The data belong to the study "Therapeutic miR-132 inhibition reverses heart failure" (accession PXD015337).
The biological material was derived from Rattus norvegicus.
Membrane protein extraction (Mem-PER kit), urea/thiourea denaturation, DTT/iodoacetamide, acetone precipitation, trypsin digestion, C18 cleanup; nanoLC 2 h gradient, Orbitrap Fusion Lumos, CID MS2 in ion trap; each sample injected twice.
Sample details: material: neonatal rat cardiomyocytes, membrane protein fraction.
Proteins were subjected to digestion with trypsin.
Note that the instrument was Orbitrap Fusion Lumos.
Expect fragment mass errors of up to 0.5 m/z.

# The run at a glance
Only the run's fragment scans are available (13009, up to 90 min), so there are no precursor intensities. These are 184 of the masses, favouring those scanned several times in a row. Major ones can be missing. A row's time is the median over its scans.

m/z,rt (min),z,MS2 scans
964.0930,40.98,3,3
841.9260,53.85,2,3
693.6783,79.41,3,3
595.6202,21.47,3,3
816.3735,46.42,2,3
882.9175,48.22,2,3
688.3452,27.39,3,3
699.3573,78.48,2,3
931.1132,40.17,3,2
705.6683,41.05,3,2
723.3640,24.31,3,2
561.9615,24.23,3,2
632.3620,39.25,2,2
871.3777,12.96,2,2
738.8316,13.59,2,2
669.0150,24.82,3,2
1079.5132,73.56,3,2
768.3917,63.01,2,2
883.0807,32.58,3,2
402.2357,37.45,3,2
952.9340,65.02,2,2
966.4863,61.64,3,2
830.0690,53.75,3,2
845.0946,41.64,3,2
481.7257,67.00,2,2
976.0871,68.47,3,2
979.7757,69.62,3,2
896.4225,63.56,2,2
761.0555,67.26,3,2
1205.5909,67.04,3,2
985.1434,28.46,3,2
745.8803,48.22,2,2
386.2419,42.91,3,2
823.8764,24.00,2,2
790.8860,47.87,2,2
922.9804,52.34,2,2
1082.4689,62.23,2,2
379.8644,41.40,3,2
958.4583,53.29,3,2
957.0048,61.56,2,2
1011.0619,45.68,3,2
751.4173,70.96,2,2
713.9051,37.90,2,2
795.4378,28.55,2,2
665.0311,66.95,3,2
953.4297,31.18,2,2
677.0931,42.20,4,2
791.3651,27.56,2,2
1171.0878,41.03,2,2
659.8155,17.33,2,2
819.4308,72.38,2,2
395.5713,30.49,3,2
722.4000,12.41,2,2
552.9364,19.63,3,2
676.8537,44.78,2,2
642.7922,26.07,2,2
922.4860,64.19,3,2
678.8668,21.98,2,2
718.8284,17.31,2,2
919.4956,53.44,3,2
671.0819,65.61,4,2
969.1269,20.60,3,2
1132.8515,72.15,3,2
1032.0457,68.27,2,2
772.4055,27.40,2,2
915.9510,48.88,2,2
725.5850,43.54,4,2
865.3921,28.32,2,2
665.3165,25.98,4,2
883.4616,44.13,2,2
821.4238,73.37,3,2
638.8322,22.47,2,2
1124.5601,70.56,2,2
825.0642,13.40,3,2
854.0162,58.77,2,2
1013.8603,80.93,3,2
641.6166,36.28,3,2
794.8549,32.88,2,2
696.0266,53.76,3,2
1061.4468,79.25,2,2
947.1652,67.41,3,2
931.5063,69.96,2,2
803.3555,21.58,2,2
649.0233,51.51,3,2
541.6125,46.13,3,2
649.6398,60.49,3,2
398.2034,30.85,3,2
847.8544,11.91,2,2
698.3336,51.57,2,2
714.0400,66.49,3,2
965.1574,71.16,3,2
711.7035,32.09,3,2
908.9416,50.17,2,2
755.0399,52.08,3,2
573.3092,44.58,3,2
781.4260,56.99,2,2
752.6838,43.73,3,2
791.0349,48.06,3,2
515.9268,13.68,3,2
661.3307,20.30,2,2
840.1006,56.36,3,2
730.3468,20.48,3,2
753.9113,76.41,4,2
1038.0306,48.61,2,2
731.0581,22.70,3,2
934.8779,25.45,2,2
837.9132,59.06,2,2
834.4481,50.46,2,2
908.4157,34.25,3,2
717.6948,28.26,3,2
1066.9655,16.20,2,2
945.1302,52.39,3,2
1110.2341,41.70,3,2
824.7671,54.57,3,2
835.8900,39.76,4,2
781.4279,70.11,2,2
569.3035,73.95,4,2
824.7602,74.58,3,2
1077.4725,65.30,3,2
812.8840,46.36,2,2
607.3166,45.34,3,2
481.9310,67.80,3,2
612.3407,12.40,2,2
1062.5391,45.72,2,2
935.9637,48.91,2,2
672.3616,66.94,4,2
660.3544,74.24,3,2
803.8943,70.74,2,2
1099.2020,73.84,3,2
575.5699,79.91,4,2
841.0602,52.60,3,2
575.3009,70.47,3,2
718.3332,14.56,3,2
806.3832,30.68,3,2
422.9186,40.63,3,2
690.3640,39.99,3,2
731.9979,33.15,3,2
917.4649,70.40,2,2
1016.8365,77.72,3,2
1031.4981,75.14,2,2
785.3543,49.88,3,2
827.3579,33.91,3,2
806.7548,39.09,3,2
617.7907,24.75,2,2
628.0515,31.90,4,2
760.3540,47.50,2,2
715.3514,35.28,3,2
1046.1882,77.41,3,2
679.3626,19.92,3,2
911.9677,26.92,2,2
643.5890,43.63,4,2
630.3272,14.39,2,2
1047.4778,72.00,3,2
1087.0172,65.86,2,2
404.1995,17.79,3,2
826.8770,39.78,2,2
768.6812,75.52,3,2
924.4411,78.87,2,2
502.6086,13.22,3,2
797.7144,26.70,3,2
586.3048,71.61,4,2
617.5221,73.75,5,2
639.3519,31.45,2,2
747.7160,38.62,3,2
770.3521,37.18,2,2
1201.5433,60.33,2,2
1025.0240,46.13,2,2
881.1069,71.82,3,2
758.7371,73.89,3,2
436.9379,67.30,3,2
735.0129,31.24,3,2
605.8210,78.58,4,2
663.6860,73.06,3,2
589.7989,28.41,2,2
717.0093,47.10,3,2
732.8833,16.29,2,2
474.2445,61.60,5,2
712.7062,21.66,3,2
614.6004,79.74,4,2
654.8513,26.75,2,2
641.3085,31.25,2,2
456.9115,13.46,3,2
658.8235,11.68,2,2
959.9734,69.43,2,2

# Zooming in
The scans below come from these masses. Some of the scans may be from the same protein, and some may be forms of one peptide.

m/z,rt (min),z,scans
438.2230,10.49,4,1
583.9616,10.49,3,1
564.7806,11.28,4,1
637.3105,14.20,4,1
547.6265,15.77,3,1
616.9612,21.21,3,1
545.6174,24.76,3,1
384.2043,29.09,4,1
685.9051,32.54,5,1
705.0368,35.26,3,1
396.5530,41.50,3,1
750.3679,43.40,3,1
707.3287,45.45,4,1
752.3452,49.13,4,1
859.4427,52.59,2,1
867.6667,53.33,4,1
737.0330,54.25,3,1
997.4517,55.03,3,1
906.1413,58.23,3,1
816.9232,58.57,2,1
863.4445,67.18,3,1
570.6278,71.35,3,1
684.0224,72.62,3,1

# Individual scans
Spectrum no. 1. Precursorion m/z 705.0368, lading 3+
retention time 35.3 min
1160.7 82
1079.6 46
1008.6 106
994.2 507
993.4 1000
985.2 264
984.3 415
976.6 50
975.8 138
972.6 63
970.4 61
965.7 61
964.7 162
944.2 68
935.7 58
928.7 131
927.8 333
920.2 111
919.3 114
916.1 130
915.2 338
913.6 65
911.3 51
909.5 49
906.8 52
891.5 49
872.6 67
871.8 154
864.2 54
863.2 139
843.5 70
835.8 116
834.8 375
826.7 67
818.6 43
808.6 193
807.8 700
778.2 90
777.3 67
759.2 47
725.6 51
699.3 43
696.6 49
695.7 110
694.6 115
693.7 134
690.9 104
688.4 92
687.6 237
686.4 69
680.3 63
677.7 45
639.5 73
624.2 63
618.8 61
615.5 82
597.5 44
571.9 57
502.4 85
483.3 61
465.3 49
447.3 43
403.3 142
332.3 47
Peak assignments: y13 2+ (807.8) | y14 2+ +Q (871.8) | y15 2+ +S (915.2) | y16 2+ +V (964.7) | y17 2+ +G (993.4) | b6 (597.5) | b7 +Q (725.6) | b14 2+ (777.3) | b15 2+ +N (834.8) | b16 2+ +W (927.8) | b17 2+ +L (984.3) | b5-NH3 (483.3)
First choice: KGVSQPQPGRENFQNWLK - 99%

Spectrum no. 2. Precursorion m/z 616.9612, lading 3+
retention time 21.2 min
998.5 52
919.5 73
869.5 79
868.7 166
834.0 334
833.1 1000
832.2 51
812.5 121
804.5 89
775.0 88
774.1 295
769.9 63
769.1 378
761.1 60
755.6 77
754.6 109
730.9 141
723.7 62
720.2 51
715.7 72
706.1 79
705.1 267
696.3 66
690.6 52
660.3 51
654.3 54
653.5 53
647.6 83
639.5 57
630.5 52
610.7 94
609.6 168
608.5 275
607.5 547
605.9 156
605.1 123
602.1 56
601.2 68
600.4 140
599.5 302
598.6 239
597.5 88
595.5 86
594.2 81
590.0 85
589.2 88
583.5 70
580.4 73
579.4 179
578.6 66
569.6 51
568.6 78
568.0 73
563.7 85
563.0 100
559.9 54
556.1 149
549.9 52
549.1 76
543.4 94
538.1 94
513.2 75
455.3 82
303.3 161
Peak assignments: y2 +QR (303.3) | y10 2+ (647.6) | y11 2+ +D (705.1) | y12 2+ +Q (769.1) | y13 2+ +A (804.5) | y14 2+ +G (833.1) | y15 2+ +A (868.7) | y15 3+ (579.4) | b6 (556.1) | b8 +SM (774.1) | y8 2+ or b6-H2O (538.1) | b8 isotope (775.0)
First choice: LAGAQDSMC[Carbamidomethyl]QQIKDQR - 99%

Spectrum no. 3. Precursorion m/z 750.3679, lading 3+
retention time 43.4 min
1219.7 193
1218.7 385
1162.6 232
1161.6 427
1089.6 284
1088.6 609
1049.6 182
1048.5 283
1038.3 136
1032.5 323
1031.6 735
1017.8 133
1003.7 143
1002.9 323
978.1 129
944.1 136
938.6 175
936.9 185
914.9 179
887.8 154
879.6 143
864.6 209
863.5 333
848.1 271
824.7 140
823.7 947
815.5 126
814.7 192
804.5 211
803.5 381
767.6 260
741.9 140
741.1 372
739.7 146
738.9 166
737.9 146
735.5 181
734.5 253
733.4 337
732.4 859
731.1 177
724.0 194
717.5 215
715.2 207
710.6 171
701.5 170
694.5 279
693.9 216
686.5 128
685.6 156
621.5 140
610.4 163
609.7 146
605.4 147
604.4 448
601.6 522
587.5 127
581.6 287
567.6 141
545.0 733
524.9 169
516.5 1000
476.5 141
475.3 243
Peak assignments: nothing assigned
First choice: no reliable match

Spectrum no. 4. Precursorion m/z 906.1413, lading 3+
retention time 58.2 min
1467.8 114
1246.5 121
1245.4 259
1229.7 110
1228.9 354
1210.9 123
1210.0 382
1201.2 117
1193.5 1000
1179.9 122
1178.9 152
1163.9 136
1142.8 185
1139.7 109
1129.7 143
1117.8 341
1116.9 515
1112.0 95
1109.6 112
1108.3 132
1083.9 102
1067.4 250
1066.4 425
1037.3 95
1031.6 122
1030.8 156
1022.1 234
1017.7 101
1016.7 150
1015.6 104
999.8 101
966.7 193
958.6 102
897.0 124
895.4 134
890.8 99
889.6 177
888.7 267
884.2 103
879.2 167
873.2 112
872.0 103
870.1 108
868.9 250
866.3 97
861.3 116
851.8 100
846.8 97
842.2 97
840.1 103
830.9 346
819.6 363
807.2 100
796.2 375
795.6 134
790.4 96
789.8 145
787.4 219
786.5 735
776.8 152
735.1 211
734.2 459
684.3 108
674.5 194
Peak assignments: y6 (674.5) | y8 +VD (888.7) | y9 +Q (1016.7) | y10 +L (1129.7) | y15 2+ (866.3) | y17 2+ +SN (966.7) | y18 2+ +Q (1030.8) | y19 2+ +A (1066.4) | y20 2+ +T (1116.9) | y21 2+ +W (1210.0) | y22 2+ +A (1245.4) | y22 3+ (830.9) | y8 isotope (889.6) | y9 isotope (1017.7)
First choice: INAWTAQSNSAKEWLQVDLGTQKK - 99%

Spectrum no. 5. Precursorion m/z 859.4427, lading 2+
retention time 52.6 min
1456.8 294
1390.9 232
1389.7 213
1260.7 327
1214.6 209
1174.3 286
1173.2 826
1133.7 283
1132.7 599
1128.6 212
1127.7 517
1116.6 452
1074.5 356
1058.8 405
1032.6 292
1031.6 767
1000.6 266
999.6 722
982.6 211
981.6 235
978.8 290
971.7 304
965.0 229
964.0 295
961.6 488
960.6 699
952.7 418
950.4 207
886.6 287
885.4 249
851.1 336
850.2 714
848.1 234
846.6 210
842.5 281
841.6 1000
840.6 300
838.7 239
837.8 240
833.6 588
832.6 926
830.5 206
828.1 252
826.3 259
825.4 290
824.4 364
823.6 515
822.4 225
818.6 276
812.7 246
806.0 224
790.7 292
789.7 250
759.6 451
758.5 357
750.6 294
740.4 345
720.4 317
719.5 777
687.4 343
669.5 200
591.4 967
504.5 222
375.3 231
Peak assignments: y3 +LSR (375.3) | y4 +E (504.5) | y5 +S (591.4) | y6 +Q (719.5) | y7 +L (832.6) | y8 +Q (960.6) | y9 +A (1031.6) | y10 +T (1132.7) | y11 +Q (1260.7) | y12 +E (1389.7) | y13 2+ +Q (759.6) | b6 (687.4) | b7 +A (758.5) | b8 +Q (886.6) | b9 +L (999.6) | b10 +Q (1127.7) | b11 +S (1214.6) | b13 +EL (1456.8) | y13-H2O 2+ (750.6) | b6-H2O (669.5) | b7-H2O (740.4) | b9-H2O (981.6) | p-H2O 2+ (850.2) | y6 isotope (720.4) | y7 isotope (833.6) | y8 isotope (961.6) | b9 isotope (1000.6) | y9 isotope (1032.6) | b10 isotope (1128.6) | y10 isotope (1133.7) | y12 isotope (1390.9)
First choice: SLQEQTAQLQSELSR - 99%

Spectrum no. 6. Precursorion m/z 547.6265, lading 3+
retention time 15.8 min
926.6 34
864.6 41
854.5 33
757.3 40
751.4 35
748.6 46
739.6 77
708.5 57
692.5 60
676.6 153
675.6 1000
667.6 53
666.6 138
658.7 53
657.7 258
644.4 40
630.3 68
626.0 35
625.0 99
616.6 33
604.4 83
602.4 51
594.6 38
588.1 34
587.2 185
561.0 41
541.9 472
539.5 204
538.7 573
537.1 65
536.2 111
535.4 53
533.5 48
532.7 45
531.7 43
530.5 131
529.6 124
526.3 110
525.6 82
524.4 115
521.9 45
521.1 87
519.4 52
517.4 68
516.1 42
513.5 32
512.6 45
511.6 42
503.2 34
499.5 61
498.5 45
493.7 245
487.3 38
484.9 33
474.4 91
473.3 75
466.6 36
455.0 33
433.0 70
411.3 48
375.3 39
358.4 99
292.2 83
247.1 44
Peak assignments: y4 (474.4) | y5 +K (602.4) | y6 2+ +L (358.4) | y9 2+ +FEE (561.0) | y10 2+ +Q (625.0) | y11 2+ +T (675.6) | b2 +YK (292.2) | b4 +TQ (521.1) | b7 +FEE (926.6) | b3-H2O (375.3) | b4-H2O (503.2) | p-H2O 3+ (541.9)
First choice: YKTQFEELKAQQK - 99%

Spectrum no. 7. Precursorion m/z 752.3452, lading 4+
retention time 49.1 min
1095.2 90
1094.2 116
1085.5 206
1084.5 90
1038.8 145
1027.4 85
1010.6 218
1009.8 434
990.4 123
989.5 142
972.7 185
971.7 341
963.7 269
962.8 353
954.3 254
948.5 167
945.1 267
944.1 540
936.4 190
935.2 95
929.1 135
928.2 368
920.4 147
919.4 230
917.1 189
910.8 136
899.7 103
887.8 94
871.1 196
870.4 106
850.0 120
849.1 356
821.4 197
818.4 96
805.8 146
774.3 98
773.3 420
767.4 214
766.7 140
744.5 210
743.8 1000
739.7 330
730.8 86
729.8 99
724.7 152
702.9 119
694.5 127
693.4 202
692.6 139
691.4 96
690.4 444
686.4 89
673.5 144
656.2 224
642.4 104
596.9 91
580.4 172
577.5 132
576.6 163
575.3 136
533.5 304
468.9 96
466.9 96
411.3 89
Peak assignments: y5 (575.3) | y6 +D (690.4) | y7 +Q (818.4) | y9 +GN (989.5) | y15 2+ (849.1) | y16 2+ +T (899.7) | y17 2+ +G (928.2) | y18 2+ +S (971.7) | b4 (580.4) | b5 +I (693.4) | b6 +Q (821.4) | b6 2+ (411.3) | b7 +D (936.4) | b7 2+ (468.9) | b8 2+ +E (533.5) | b15 2+ (870.4) | b16 2+ +F (944.1) | b17 2+ +M (1009.8) | b20 3+ +GNQ (773.3) | y6 isotope (691.4)
First choice: RFEFIQDESGTGDKEFMGNQDNNSLK - 99%

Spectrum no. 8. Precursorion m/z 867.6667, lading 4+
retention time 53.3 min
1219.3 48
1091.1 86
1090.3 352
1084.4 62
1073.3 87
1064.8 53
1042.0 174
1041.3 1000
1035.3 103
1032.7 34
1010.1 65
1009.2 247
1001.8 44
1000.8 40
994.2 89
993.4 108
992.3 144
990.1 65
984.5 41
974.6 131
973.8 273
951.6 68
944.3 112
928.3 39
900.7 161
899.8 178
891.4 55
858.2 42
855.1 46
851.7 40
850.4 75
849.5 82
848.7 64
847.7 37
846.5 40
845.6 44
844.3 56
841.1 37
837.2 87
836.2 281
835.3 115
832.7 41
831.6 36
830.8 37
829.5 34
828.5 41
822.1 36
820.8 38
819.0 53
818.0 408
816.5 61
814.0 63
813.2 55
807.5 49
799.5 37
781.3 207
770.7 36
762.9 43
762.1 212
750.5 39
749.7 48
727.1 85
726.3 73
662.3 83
Peak assignments: y7 (799.5) | y15 2+ (836.2) | y17 2+ +FQ (973.8) | y18 2+ +A (1009.2) | y19 2+ +Q (1073.3) | y29 3+ (1090.3) | b12 2+ (662.3) | b14 2+ +QA (762.1) | b15 2+ +F (835.3) | b16 2+ or y16 2+ (899.8) | y28 3+ or b19-H2O 2+ (1041.3)
First choice: SLFPGHPHSAYEQAFQGDESVRIDAMDVHVK - 99%

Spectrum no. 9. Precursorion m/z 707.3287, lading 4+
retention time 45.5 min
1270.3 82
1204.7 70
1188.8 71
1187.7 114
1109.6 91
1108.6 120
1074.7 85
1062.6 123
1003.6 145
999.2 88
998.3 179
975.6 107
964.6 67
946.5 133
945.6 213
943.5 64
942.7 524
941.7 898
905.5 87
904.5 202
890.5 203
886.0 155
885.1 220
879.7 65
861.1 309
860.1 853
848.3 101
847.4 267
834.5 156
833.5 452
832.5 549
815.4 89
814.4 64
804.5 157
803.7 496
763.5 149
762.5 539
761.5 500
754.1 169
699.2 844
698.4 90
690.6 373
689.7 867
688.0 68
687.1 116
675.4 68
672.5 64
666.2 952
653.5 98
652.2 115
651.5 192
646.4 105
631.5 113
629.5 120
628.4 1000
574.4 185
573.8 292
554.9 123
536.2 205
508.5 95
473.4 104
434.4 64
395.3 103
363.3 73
Peak assignments: y5 (646.4) | y6 +D (761.5) | y7 +A (832.5) | y8 +I (945.6) | y8 2+ (473.4) | y9 +Y (1108.6) | y9 2+ (554.9) | b13 2+ (754.1) | b14 2+ +V (803.7) | b14 3+ (536.2) | b15 2+ +L (860.1) | b16 2+ +Y (941.7) | b17 2+ +I (998.3) | b22 2+ (1270.3) | b22 3+ (847.4) | b23 3+ +I (885.1) | y7-H2O (814.4) | y7-NH3 (815.4) | y10-NH3 (1204.7) | b16 3+ or y5-H2O (628.4) | b18 3+ or b12 2+ (689.7) | y8 isotope (946.5) | y9 isotope (1109.6)
First choice: THNTC[Carbamidomethyl]KAEGSEYQVLYIADDNEIR - 99%

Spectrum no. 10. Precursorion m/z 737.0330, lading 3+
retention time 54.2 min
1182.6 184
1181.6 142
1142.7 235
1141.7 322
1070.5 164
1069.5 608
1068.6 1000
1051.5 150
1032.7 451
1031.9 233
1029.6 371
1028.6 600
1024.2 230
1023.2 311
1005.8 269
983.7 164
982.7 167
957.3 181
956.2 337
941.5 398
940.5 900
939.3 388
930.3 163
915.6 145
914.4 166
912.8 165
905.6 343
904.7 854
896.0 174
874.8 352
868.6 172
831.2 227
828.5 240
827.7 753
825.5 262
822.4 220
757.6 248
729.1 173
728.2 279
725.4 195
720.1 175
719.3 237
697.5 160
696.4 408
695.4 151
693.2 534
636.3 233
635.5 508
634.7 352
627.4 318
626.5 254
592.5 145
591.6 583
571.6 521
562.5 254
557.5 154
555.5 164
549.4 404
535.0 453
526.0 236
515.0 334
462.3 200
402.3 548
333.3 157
Peak assignments: y3 +SVK (333.3) | y4 +E (462.3) | y5 +S (549.4) | y6 +F (696.4) | y7 +E (825.5) | y8 +D (940.5) | y9 +Q (1068.6) | y9 2+ (535.0) | y10 +I (1181.6) | y10 2+ (591.6) | y16 2+ (904.7) | b4 (402.3) | b10 (1028.6) | b10 2+ (515.0) | b11 +I (1141.7) | b11 2+ (571.6) | b12 2+ +Q (635.5) | b13 2+ +D (693.2) | b14 2+ +E (757.6) | b15 2+ +F (831.2) | b16 2+ +S (874.8) | b17 2+ +E (939.3) | b18 2+ +S (982.7) | y9-NH3 (1051.5) | b11-H2O 2+ (562.5) | b12-H2O 2+ (626.5) | b19-H2O 2+ (1023.2) | y6 isotope (697.5) | y8 isotope (941.5) | b10 isotope (1029.6) | y9 isotope (1069.5) | b11 isotope (1142.7)
First choice: KSSVPTEEGLIQDEFSESVK - 99%

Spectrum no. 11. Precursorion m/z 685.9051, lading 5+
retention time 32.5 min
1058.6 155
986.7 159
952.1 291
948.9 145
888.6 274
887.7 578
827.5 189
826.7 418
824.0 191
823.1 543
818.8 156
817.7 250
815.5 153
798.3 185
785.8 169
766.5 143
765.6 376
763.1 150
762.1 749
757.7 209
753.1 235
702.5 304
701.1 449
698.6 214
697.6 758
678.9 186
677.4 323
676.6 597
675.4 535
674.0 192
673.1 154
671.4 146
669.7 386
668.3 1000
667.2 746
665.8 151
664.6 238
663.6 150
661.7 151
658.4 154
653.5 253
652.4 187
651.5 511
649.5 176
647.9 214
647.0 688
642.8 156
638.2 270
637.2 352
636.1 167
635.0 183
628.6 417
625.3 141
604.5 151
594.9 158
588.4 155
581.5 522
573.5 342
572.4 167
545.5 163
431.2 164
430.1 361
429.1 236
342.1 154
Peak assignments: y16 2+ (826.7) | y23 3+ (823.1) | b5 (429.1) | b15 2+ (762.1) | b17 2+ +HN (887.7) | b13 2+ or b19 3+ (649.5)
First choice: SLNGGSDAQESNHPQHNGDSAEESKDSREAGSK - 90%

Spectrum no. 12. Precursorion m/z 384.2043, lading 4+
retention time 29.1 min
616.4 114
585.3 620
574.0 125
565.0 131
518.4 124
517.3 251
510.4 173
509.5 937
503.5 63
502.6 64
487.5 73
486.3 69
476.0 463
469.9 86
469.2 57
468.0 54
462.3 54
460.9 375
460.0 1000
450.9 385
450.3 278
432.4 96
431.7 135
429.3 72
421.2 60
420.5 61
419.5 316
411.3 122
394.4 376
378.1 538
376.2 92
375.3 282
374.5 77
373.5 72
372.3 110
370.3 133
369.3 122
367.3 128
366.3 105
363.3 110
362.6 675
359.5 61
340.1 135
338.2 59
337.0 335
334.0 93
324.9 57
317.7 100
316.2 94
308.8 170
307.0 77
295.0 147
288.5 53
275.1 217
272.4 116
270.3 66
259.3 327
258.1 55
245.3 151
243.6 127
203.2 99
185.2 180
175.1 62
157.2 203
Peak assignments: y1 +R (175.1) | y4 2+ +LVR (272.4) | y5 2+ +E (337.0) | y6 2+ +D (394.4) | y7 2+ +M (460.0) | y8 2+ +V (509.5) | y9 2+ +E (574.0) | b2 +HH (275.1) | b4 +LE (517.3) | b4 2+ (259.3) | b5 +V (616.4) | b5 2+ (308.8) | b6 2+ +M (374.5) | b7 2+ +D (431.7) | b3-H2O (370.3)
First choice: HHLEVMDELVRR - 99%

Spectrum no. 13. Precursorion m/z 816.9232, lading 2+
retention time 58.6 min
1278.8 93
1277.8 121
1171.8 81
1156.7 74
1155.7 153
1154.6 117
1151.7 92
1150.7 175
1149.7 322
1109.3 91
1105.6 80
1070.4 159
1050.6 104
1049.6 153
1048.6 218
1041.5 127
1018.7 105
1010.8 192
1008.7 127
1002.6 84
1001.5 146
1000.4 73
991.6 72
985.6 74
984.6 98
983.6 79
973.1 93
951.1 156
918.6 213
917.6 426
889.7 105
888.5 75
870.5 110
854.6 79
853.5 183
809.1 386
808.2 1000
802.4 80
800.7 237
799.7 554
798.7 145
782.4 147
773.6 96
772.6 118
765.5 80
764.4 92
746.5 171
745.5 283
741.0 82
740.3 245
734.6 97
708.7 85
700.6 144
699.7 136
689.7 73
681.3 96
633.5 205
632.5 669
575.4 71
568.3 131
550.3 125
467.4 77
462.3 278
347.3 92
Peak assignments: y3 +TAR (347.3) | y4 +D (462.3) | y5 +I (575.4) | y6 +G (632.5) | y7 +L (745.5) | y9 +TA (917.6) | y10 +M (1048.6) | y11 +T (1149.7) | y12 +Q (1277.8) | b9 (888.5) | b10 +L (1001.5) | b12 +GI (1171.8) | b5-NH3 (467.4) | b6-NH3 (568.3) | b9-H2O (870.5) | b10-H2O (983.6) | b10-NH3 (984.6) | b11-NH3 (1041.5) | b12-NH3 (1154.6) | p-H2O 2+ (808.2) | y6 isotope (633.5) | y7 isotope (746.5) | y9 isotope (918.6) | b10-NH3 isotope (985.6) | b10 isotope (1002.6) | y10 isotope (1049.6) | y11 isotope (1150.7) | y12 isotope (1278.8)
First choice: QGGLQTMTALGIDTAR - 99%

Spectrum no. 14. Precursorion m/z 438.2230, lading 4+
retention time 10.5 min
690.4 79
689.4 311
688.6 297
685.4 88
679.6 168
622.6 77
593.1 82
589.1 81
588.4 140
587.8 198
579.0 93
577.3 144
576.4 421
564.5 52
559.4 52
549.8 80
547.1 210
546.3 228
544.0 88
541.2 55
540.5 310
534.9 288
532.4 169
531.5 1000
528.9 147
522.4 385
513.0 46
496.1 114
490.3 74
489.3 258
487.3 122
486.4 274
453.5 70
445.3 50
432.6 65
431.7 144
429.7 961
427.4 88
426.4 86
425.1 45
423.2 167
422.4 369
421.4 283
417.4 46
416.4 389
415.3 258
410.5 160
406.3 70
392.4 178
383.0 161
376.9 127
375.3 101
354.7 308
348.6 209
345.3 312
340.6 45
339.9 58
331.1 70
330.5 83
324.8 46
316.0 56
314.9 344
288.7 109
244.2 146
Peak assignments: y2 +PK (244.2) | y3 +M (375.3) | y4 +N (489.3) | y5 +S (576.4) | y6 +L (689.4) | y6 2+ (345.3) | b4 (486.4) | b6 2+ +EH (376.9) | b7 2+ +H (445.3) | b8 2+ +T (496.1) | b9 2+ +A (531.5) | b9 3+ (354.7) | b10 2+ +L (587.8) | b12 2+ +SN (688.6) | b9-H2O 2+ (522.4) | y11 3+ or y8-H2O 2+ (422.4) | b4 isotope (487.3) | y4 isotope (490.3) | y5 isotope (577.3)
First choice: ITRDEHHTALSNMPK - 99%

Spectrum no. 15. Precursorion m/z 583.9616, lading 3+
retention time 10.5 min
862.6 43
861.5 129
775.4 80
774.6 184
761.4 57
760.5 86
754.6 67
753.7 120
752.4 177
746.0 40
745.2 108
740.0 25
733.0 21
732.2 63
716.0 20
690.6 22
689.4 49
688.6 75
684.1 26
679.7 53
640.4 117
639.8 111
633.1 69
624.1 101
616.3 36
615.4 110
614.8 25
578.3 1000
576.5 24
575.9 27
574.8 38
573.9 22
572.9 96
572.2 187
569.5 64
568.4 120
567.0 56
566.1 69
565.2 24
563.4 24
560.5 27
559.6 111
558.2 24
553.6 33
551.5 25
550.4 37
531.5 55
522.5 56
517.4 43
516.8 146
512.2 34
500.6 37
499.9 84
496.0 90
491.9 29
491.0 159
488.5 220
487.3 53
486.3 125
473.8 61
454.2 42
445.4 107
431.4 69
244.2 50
The same neutral mass as scan 14, at another charge and at about the same time. Shared peaks include that scan's b4, b7 2+, b8 2+ and y2.
Peak assignments: y2 +PK (244.2) | y7 (760.5) | y8 +T (861.5) | y8 2+ (431.4) | y9 2+ +H (499.9) | y10 2+ +H (568.4) | b4 (486.3) | b5 +E (615.4) | b6 +H (752.4) | b7 2+ +H (445.4) | b8 2+ +T (496.0) | y9-H2O 2+ (491.0) | y11-H2O 2+ (624.1) | b13-H2O 2+ (745.2) | p-H2O 3+ (578.3) | b4 isotope (487.3) | b5 isotope (616.3) | y8 isotope (862.6)
First choice: ITRDEHHTALSNMPK - 99%

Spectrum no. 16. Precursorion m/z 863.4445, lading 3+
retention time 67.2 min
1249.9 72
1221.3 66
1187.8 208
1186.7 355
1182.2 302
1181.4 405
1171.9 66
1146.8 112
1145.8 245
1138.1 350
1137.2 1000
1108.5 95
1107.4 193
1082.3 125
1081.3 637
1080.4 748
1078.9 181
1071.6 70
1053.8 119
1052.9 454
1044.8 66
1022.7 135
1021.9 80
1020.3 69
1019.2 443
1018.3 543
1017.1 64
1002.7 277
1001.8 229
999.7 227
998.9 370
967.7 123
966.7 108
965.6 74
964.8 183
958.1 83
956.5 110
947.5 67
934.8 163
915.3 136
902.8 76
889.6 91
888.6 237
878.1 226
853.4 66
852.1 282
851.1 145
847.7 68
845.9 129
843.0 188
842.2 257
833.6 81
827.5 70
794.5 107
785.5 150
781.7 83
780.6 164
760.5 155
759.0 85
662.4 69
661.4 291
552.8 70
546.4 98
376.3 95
Compared with scan 4, this peptide measures about 128.09 Da lighter. Shifted by that mass, divided by the ion's charge: scan 4's y6 to 546.4 (y5 here), y8 to 760.5 (y7 here), y9 to 888.6 (y8 here), y10 to 1001.8 (y9 here), y17 2+ to 902.8 (y16 2+ here).
Peak assignments: y3 +TQK (376.3) | y5 +LG (546.4) | y6 +D (661.4) | y7 +V (760.5) | y8 +Q (888.6) | y9 +L (1001.8) | y16 2+ (902.8) | y17 2+ +Q (966.7) | y19 2+ +TA (1052.9) | y20 2+ +W (1145.8) | y21 2+ +A (1181.4) | b7 (785.5) | b14 2+ (794.5) | b15 2+ +L (851.1) | b16 2+ +Q (915.3) | b17 2+ +V (964.8) | b19 2+ +DL (1078.9) | b20 2+ +G (1107.4) | b15-H2O 2+ (842.2) | y6 isotope (662.4) | y8 isotope (889.6)
First choice: INAWTAQSNSAKEWLQVDLGTQK - 99%

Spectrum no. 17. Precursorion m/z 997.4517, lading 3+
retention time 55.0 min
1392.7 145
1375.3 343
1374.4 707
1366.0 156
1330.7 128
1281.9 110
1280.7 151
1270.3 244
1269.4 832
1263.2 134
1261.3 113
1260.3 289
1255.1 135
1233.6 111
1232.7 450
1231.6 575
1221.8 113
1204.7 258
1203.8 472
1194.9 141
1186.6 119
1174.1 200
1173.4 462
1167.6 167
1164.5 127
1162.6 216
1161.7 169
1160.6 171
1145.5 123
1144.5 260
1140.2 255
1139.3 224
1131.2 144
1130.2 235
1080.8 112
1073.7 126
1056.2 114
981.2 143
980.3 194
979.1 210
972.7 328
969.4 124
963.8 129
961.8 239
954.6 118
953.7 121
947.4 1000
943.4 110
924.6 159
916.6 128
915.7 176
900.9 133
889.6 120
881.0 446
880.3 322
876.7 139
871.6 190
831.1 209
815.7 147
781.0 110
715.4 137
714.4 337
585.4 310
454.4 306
Peak assignments: y4 (454.4) | y5 +M (585.4) | y6 +E (714.4) | y10 (1144.5) | y11 +S (1231.6) | y12 +V (1330.7) | y18 2+ (972.7) | b10 (1160.6) | b15 2+ (831.1) | b16 2+ +V (880.3) | b21 2+ (1139.3) | b22 2+ +E (1203.8) | b23 2+ +M (1269.4) | b25 2+ +PL (1374.4) | b16-H2O 2+ (871.6) | b21-H2O 2+ (1130.2) | b23-H2O 2+ (1260.3) | y6 isotope (715.4) | y10 isotope (1145.5) | y11 isotope (1232.7)
First choice: AREEEEDSTIEAGDQVSDDTVEMPLPK - 90%

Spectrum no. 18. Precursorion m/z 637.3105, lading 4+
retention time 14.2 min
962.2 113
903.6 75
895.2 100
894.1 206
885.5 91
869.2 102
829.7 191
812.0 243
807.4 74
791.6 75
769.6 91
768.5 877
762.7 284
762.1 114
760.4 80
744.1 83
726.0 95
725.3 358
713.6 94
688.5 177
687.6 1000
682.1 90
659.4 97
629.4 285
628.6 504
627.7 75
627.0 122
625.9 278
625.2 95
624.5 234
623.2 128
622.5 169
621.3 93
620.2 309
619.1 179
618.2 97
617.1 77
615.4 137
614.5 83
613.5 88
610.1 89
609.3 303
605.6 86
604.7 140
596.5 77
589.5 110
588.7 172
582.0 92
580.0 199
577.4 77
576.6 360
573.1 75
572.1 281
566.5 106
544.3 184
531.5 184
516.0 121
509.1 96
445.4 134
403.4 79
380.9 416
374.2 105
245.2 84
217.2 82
Peak assignments: y3 +VER (403.4) | y6 +GAK (659.4) | y7 +T (760.4) | y7 2+ (380.9) | y8 2+ +E (445.4) | y15 2+ (768.5) | y18 2+ +GGS (869.2) | y20 2+ +GE (962.2) | y21 3+ +H (687.6) | b2 +LM (245.2) | b3 +E (374.2) | b17 2+ (829.7) | b18 2+ +E (894.1) | b24 3+ (791.6) | a2 (217.2) | y4 or y10 2+ (531.5) | y14 2+ or y22 3+ (725.3) | y16 2+ or y24 3+ (812.0)
First choice: LMELHGEGGSSGKTTGDETGAKVER - 99%

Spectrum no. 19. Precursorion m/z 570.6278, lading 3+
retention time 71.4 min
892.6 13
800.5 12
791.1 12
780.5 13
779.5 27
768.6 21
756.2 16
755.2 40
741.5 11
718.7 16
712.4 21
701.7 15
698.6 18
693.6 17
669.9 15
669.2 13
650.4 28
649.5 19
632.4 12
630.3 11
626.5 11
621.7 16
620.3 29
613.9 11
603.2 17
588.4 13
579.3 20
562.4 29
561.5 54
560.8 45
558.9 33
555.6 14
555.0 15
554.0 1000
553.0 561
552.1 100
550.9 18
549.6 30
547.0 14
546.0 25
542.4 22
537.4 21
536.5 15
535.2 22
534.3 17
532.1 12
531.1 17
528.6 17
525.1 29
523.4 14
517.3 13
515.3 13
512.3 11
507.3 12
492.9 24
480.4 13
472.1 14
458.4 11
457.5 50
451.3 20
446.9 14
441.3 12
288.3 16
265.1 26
Peak assignments: y3 +YIR (451.3) | y4 +Q (579.3) | y5 +A (650.4) | y6 +E (779.5) | y9 2+ +PTL (546.0) | b5 (620.3) | b13 2+ (768.6) | b8-H2O 2+ (457.5) | y6 isotope (780.5)
First choice: INMFNPTLEAQYIR - 90%

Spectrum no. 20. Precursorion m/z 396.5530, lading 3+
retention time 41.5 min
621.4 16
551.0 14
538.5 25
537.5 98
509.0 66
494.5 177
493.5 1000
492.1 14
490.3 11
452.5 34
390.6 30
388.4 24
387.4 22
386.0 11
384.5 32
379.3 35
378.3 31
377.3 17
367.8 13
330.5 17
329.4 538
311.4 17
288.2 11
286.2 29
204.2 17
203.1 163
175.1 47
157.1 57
Peak assignments: y1 +R (175.1) | y6 2+ (379.3) | y8 2+ +C[Carbamidomethyl]R (537.5) | b5 2+ (329.4) | y1-H2O (157.1) | p-H2O 3+ (390.6)
First choice: NC[Carbamidomethyl]RLNNKLR - 75%; or another sequence or form - 25%

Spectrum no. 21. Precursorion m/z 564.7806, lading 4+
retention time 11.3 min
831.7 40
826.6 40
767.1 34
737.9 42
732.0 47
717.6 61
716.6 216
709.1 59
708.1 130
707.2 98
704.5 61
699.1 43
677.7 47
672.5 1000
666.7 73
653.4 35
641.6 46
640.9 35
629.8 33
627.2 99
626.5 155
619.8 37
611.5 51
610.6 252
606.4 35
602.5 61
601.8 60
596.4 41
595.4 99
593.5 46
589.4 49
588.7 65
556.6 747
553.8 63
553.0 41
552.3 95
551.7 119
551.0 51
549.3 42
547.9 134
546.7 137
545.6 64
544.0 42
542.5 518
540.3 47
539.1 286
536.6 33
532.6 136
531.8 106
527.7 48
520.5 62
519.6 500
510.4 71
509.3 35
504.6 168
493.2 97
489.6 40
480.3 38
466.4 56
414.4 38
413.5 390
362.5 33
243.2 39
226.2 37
Peak assignments: y3 +YRK (466.4) | y4 +E (595.4) | y6 2+ +TE (413.5) | y8 2+ +PD (519.6) | y10 2+ +KD (640.9) | y15 3+ (626.5) | y16 3+ +H (672.5) | b2 +NQ (243.2) | b4 +HL (493.2) | b5 +I (606.4) | b10 2+ (610.6) | b12 2+ +PD (716.6) | y4 isotope (596.4)
First choice: NQHLINQQKDPDTEEYRK - 99%

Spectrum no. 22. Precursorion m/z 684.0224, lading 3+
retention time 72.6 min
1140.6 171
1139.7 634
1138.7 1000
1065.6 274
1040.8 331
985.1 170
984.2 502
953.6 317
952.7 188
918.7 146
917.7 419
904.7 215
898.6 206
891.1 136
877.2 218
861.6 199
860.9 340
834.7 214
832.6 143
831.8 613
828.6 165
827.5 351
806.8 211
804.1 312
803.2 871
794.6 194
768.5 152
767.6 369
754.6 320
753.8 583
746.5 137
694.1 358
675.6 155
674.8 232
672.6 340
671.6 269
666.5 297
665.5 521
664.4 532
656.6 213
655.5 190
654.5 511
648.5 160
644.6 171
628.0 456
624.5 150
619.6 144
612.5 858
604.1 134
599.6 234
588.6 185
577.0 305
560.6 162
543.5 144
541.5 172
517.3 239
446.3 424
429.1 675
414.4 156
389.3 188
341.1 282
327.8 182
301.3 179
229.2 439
Peak assignments: y3 +NQK (389.3) | y4 +G (446.3) | y5 +A (517.3) | y6 +F (664.4) | y7 +Y (827.5) | y7 2+ (414.4) | y8 +A (898.6) | y17 2+ (904.7) | b10 2+ (541.5) | b11 2+ +A (577.0) | b12 2+ +A (612.5) | b13 2+ +Y (694.1) | b14 2+ +F (767.6) | b15 2+ +A (803.2) | b16 2+ +G (831.8) | b18 2+ +NQ (952.7) | y7 isotope (828.6)
First choice: NQLALFHSAVAAYFAGNQK - 99%

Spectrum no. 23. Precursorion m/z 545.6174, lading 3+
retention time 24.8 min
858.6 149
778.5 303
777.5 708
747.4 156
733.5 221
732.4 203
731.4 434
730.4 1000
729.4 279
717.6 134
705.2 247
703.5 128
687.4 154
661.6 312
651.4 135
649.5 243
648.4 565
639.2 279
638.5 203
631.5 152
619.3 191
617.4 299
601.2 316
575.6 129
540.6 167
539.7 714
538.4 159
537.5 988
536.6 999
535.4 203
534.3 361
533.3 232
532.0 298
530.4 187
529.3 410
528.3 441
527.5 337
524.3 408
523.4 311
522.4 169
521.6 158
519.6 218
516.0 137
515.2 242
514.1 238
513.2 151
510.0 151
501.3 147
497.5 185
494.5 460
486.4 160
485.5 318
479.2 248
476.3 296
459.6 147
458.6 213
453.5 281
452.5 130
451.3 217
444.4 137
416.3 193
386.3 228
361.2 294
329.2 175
Peak assignments: y3 +QIR (416.3) | y5 +TM (648.4) | y6 +E (777.5) | y7 2+ +K (453.5) | y8 2+ +I (510.0) | y9 2+ +M (575.6) | b5 (617.4) | b6 +I (730.4) | b7 +K (858.6) | b8 2+ +E (494.5) | a3 (329.2) | p-H2O 3+ (539.7) | y5 isotope (649.5) | b6 isotope (731.4) | y6 isotope (778.5)
First choice: AREEMIKETMQIR - 98%

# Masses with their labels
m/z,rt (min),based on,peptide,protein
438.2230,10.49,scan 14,ITRDEHHTALSNMPK,Lnpep
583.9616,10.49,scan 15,ITRDEHHTALSNMPK,Lnpep
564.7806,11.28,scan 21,NQHLINQQKDPDTEEYRK,Tpr
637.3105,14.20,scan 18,LMELHGEGGSSGKTTGDETGAKVER,Rps3a
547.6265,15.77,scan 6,YKTQFEELKAQQK,Tpr
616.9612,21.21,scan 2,LAGAQDSMC[Carbamidomethyl]QQIKDQR,Hip1
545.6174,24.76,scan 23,AREEMIKETMQIR,Dhrs4
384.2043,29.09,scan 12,HHLEVMDELVRR,Gusb
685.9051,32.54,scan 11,SLNGGSDAQESNHPQHNGDSAEESKDSREAGSK,Psip1
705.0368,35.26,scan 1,KGVSQPQPGRENFQNWLK,Tagln2
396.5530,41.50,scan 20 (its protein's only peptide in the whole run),NC[Carbamidomethyl]RLNNKLR (uncertain),"Scart1, if the peptide is right (rests on one peptide)"
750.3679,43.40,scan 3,unassigned,-
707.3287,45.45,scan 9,THNTC[Carbamidomethyl]KAEGSEYQVLYIADDNEIR,Lrp1
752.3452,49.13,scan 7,RFEFIQDESGTGDKEFMGNQDNNSLK,Mfge8
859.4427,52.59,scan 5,SLQEQTAQLQSELSR,Tpr
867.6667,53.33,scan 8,SLFPGHPHSAYEQAFQGDESVRIDAMDVHVK,Lrp1
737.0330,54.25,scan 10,KSSVPTEEGLIQDEFSESVK,Lnpep
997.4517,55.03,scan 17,AREEEEDSTIEAGDQVSDDTVEMPLPK,Tpr
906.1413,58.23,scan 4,INAWTAQSNSAKEWLQVDLGTQKK,Mfge8
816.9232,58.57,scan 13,QGGLQTMTALGIDTAR,Itga1
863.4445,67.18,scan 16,INAWTAQSNSAKEWLQVDLGTQK,Mfge8
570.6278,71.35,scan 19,INMFNPTLEAQYIR,Mfge8
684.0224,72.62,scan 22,NQLALFHSAVAAYFAGNQK,Arfip1

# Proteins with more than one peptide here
- Scans 4, 7, 16 and 19: 4 peptides of Lactadherin (Mfge8, P70490). These scans cover residues 209-248 and 317-340 of its 427 residues.
- Scans 5, 6, 17 and 21: 4 peptides of Nucleoprotein TPR (Tpr, F1MA98). These scans cover residues 1339-1356, 1441-1453, 1512-1526 and 1830-1856 of its 2360 residues.
- Scans 8 and 9: 2 peptides of Prolow-density lipoprotein receptor-related protein 1 (Lrp1, G3V928). These scans cover residues 3857-3911 of its 4545 residues.
- Scans 10, 14 and 15: 2 peptides of Leucyl-cystinyl aminopeptidase (Lnpep, P97629). These scans cover residues 319-353 of its 1025 residues.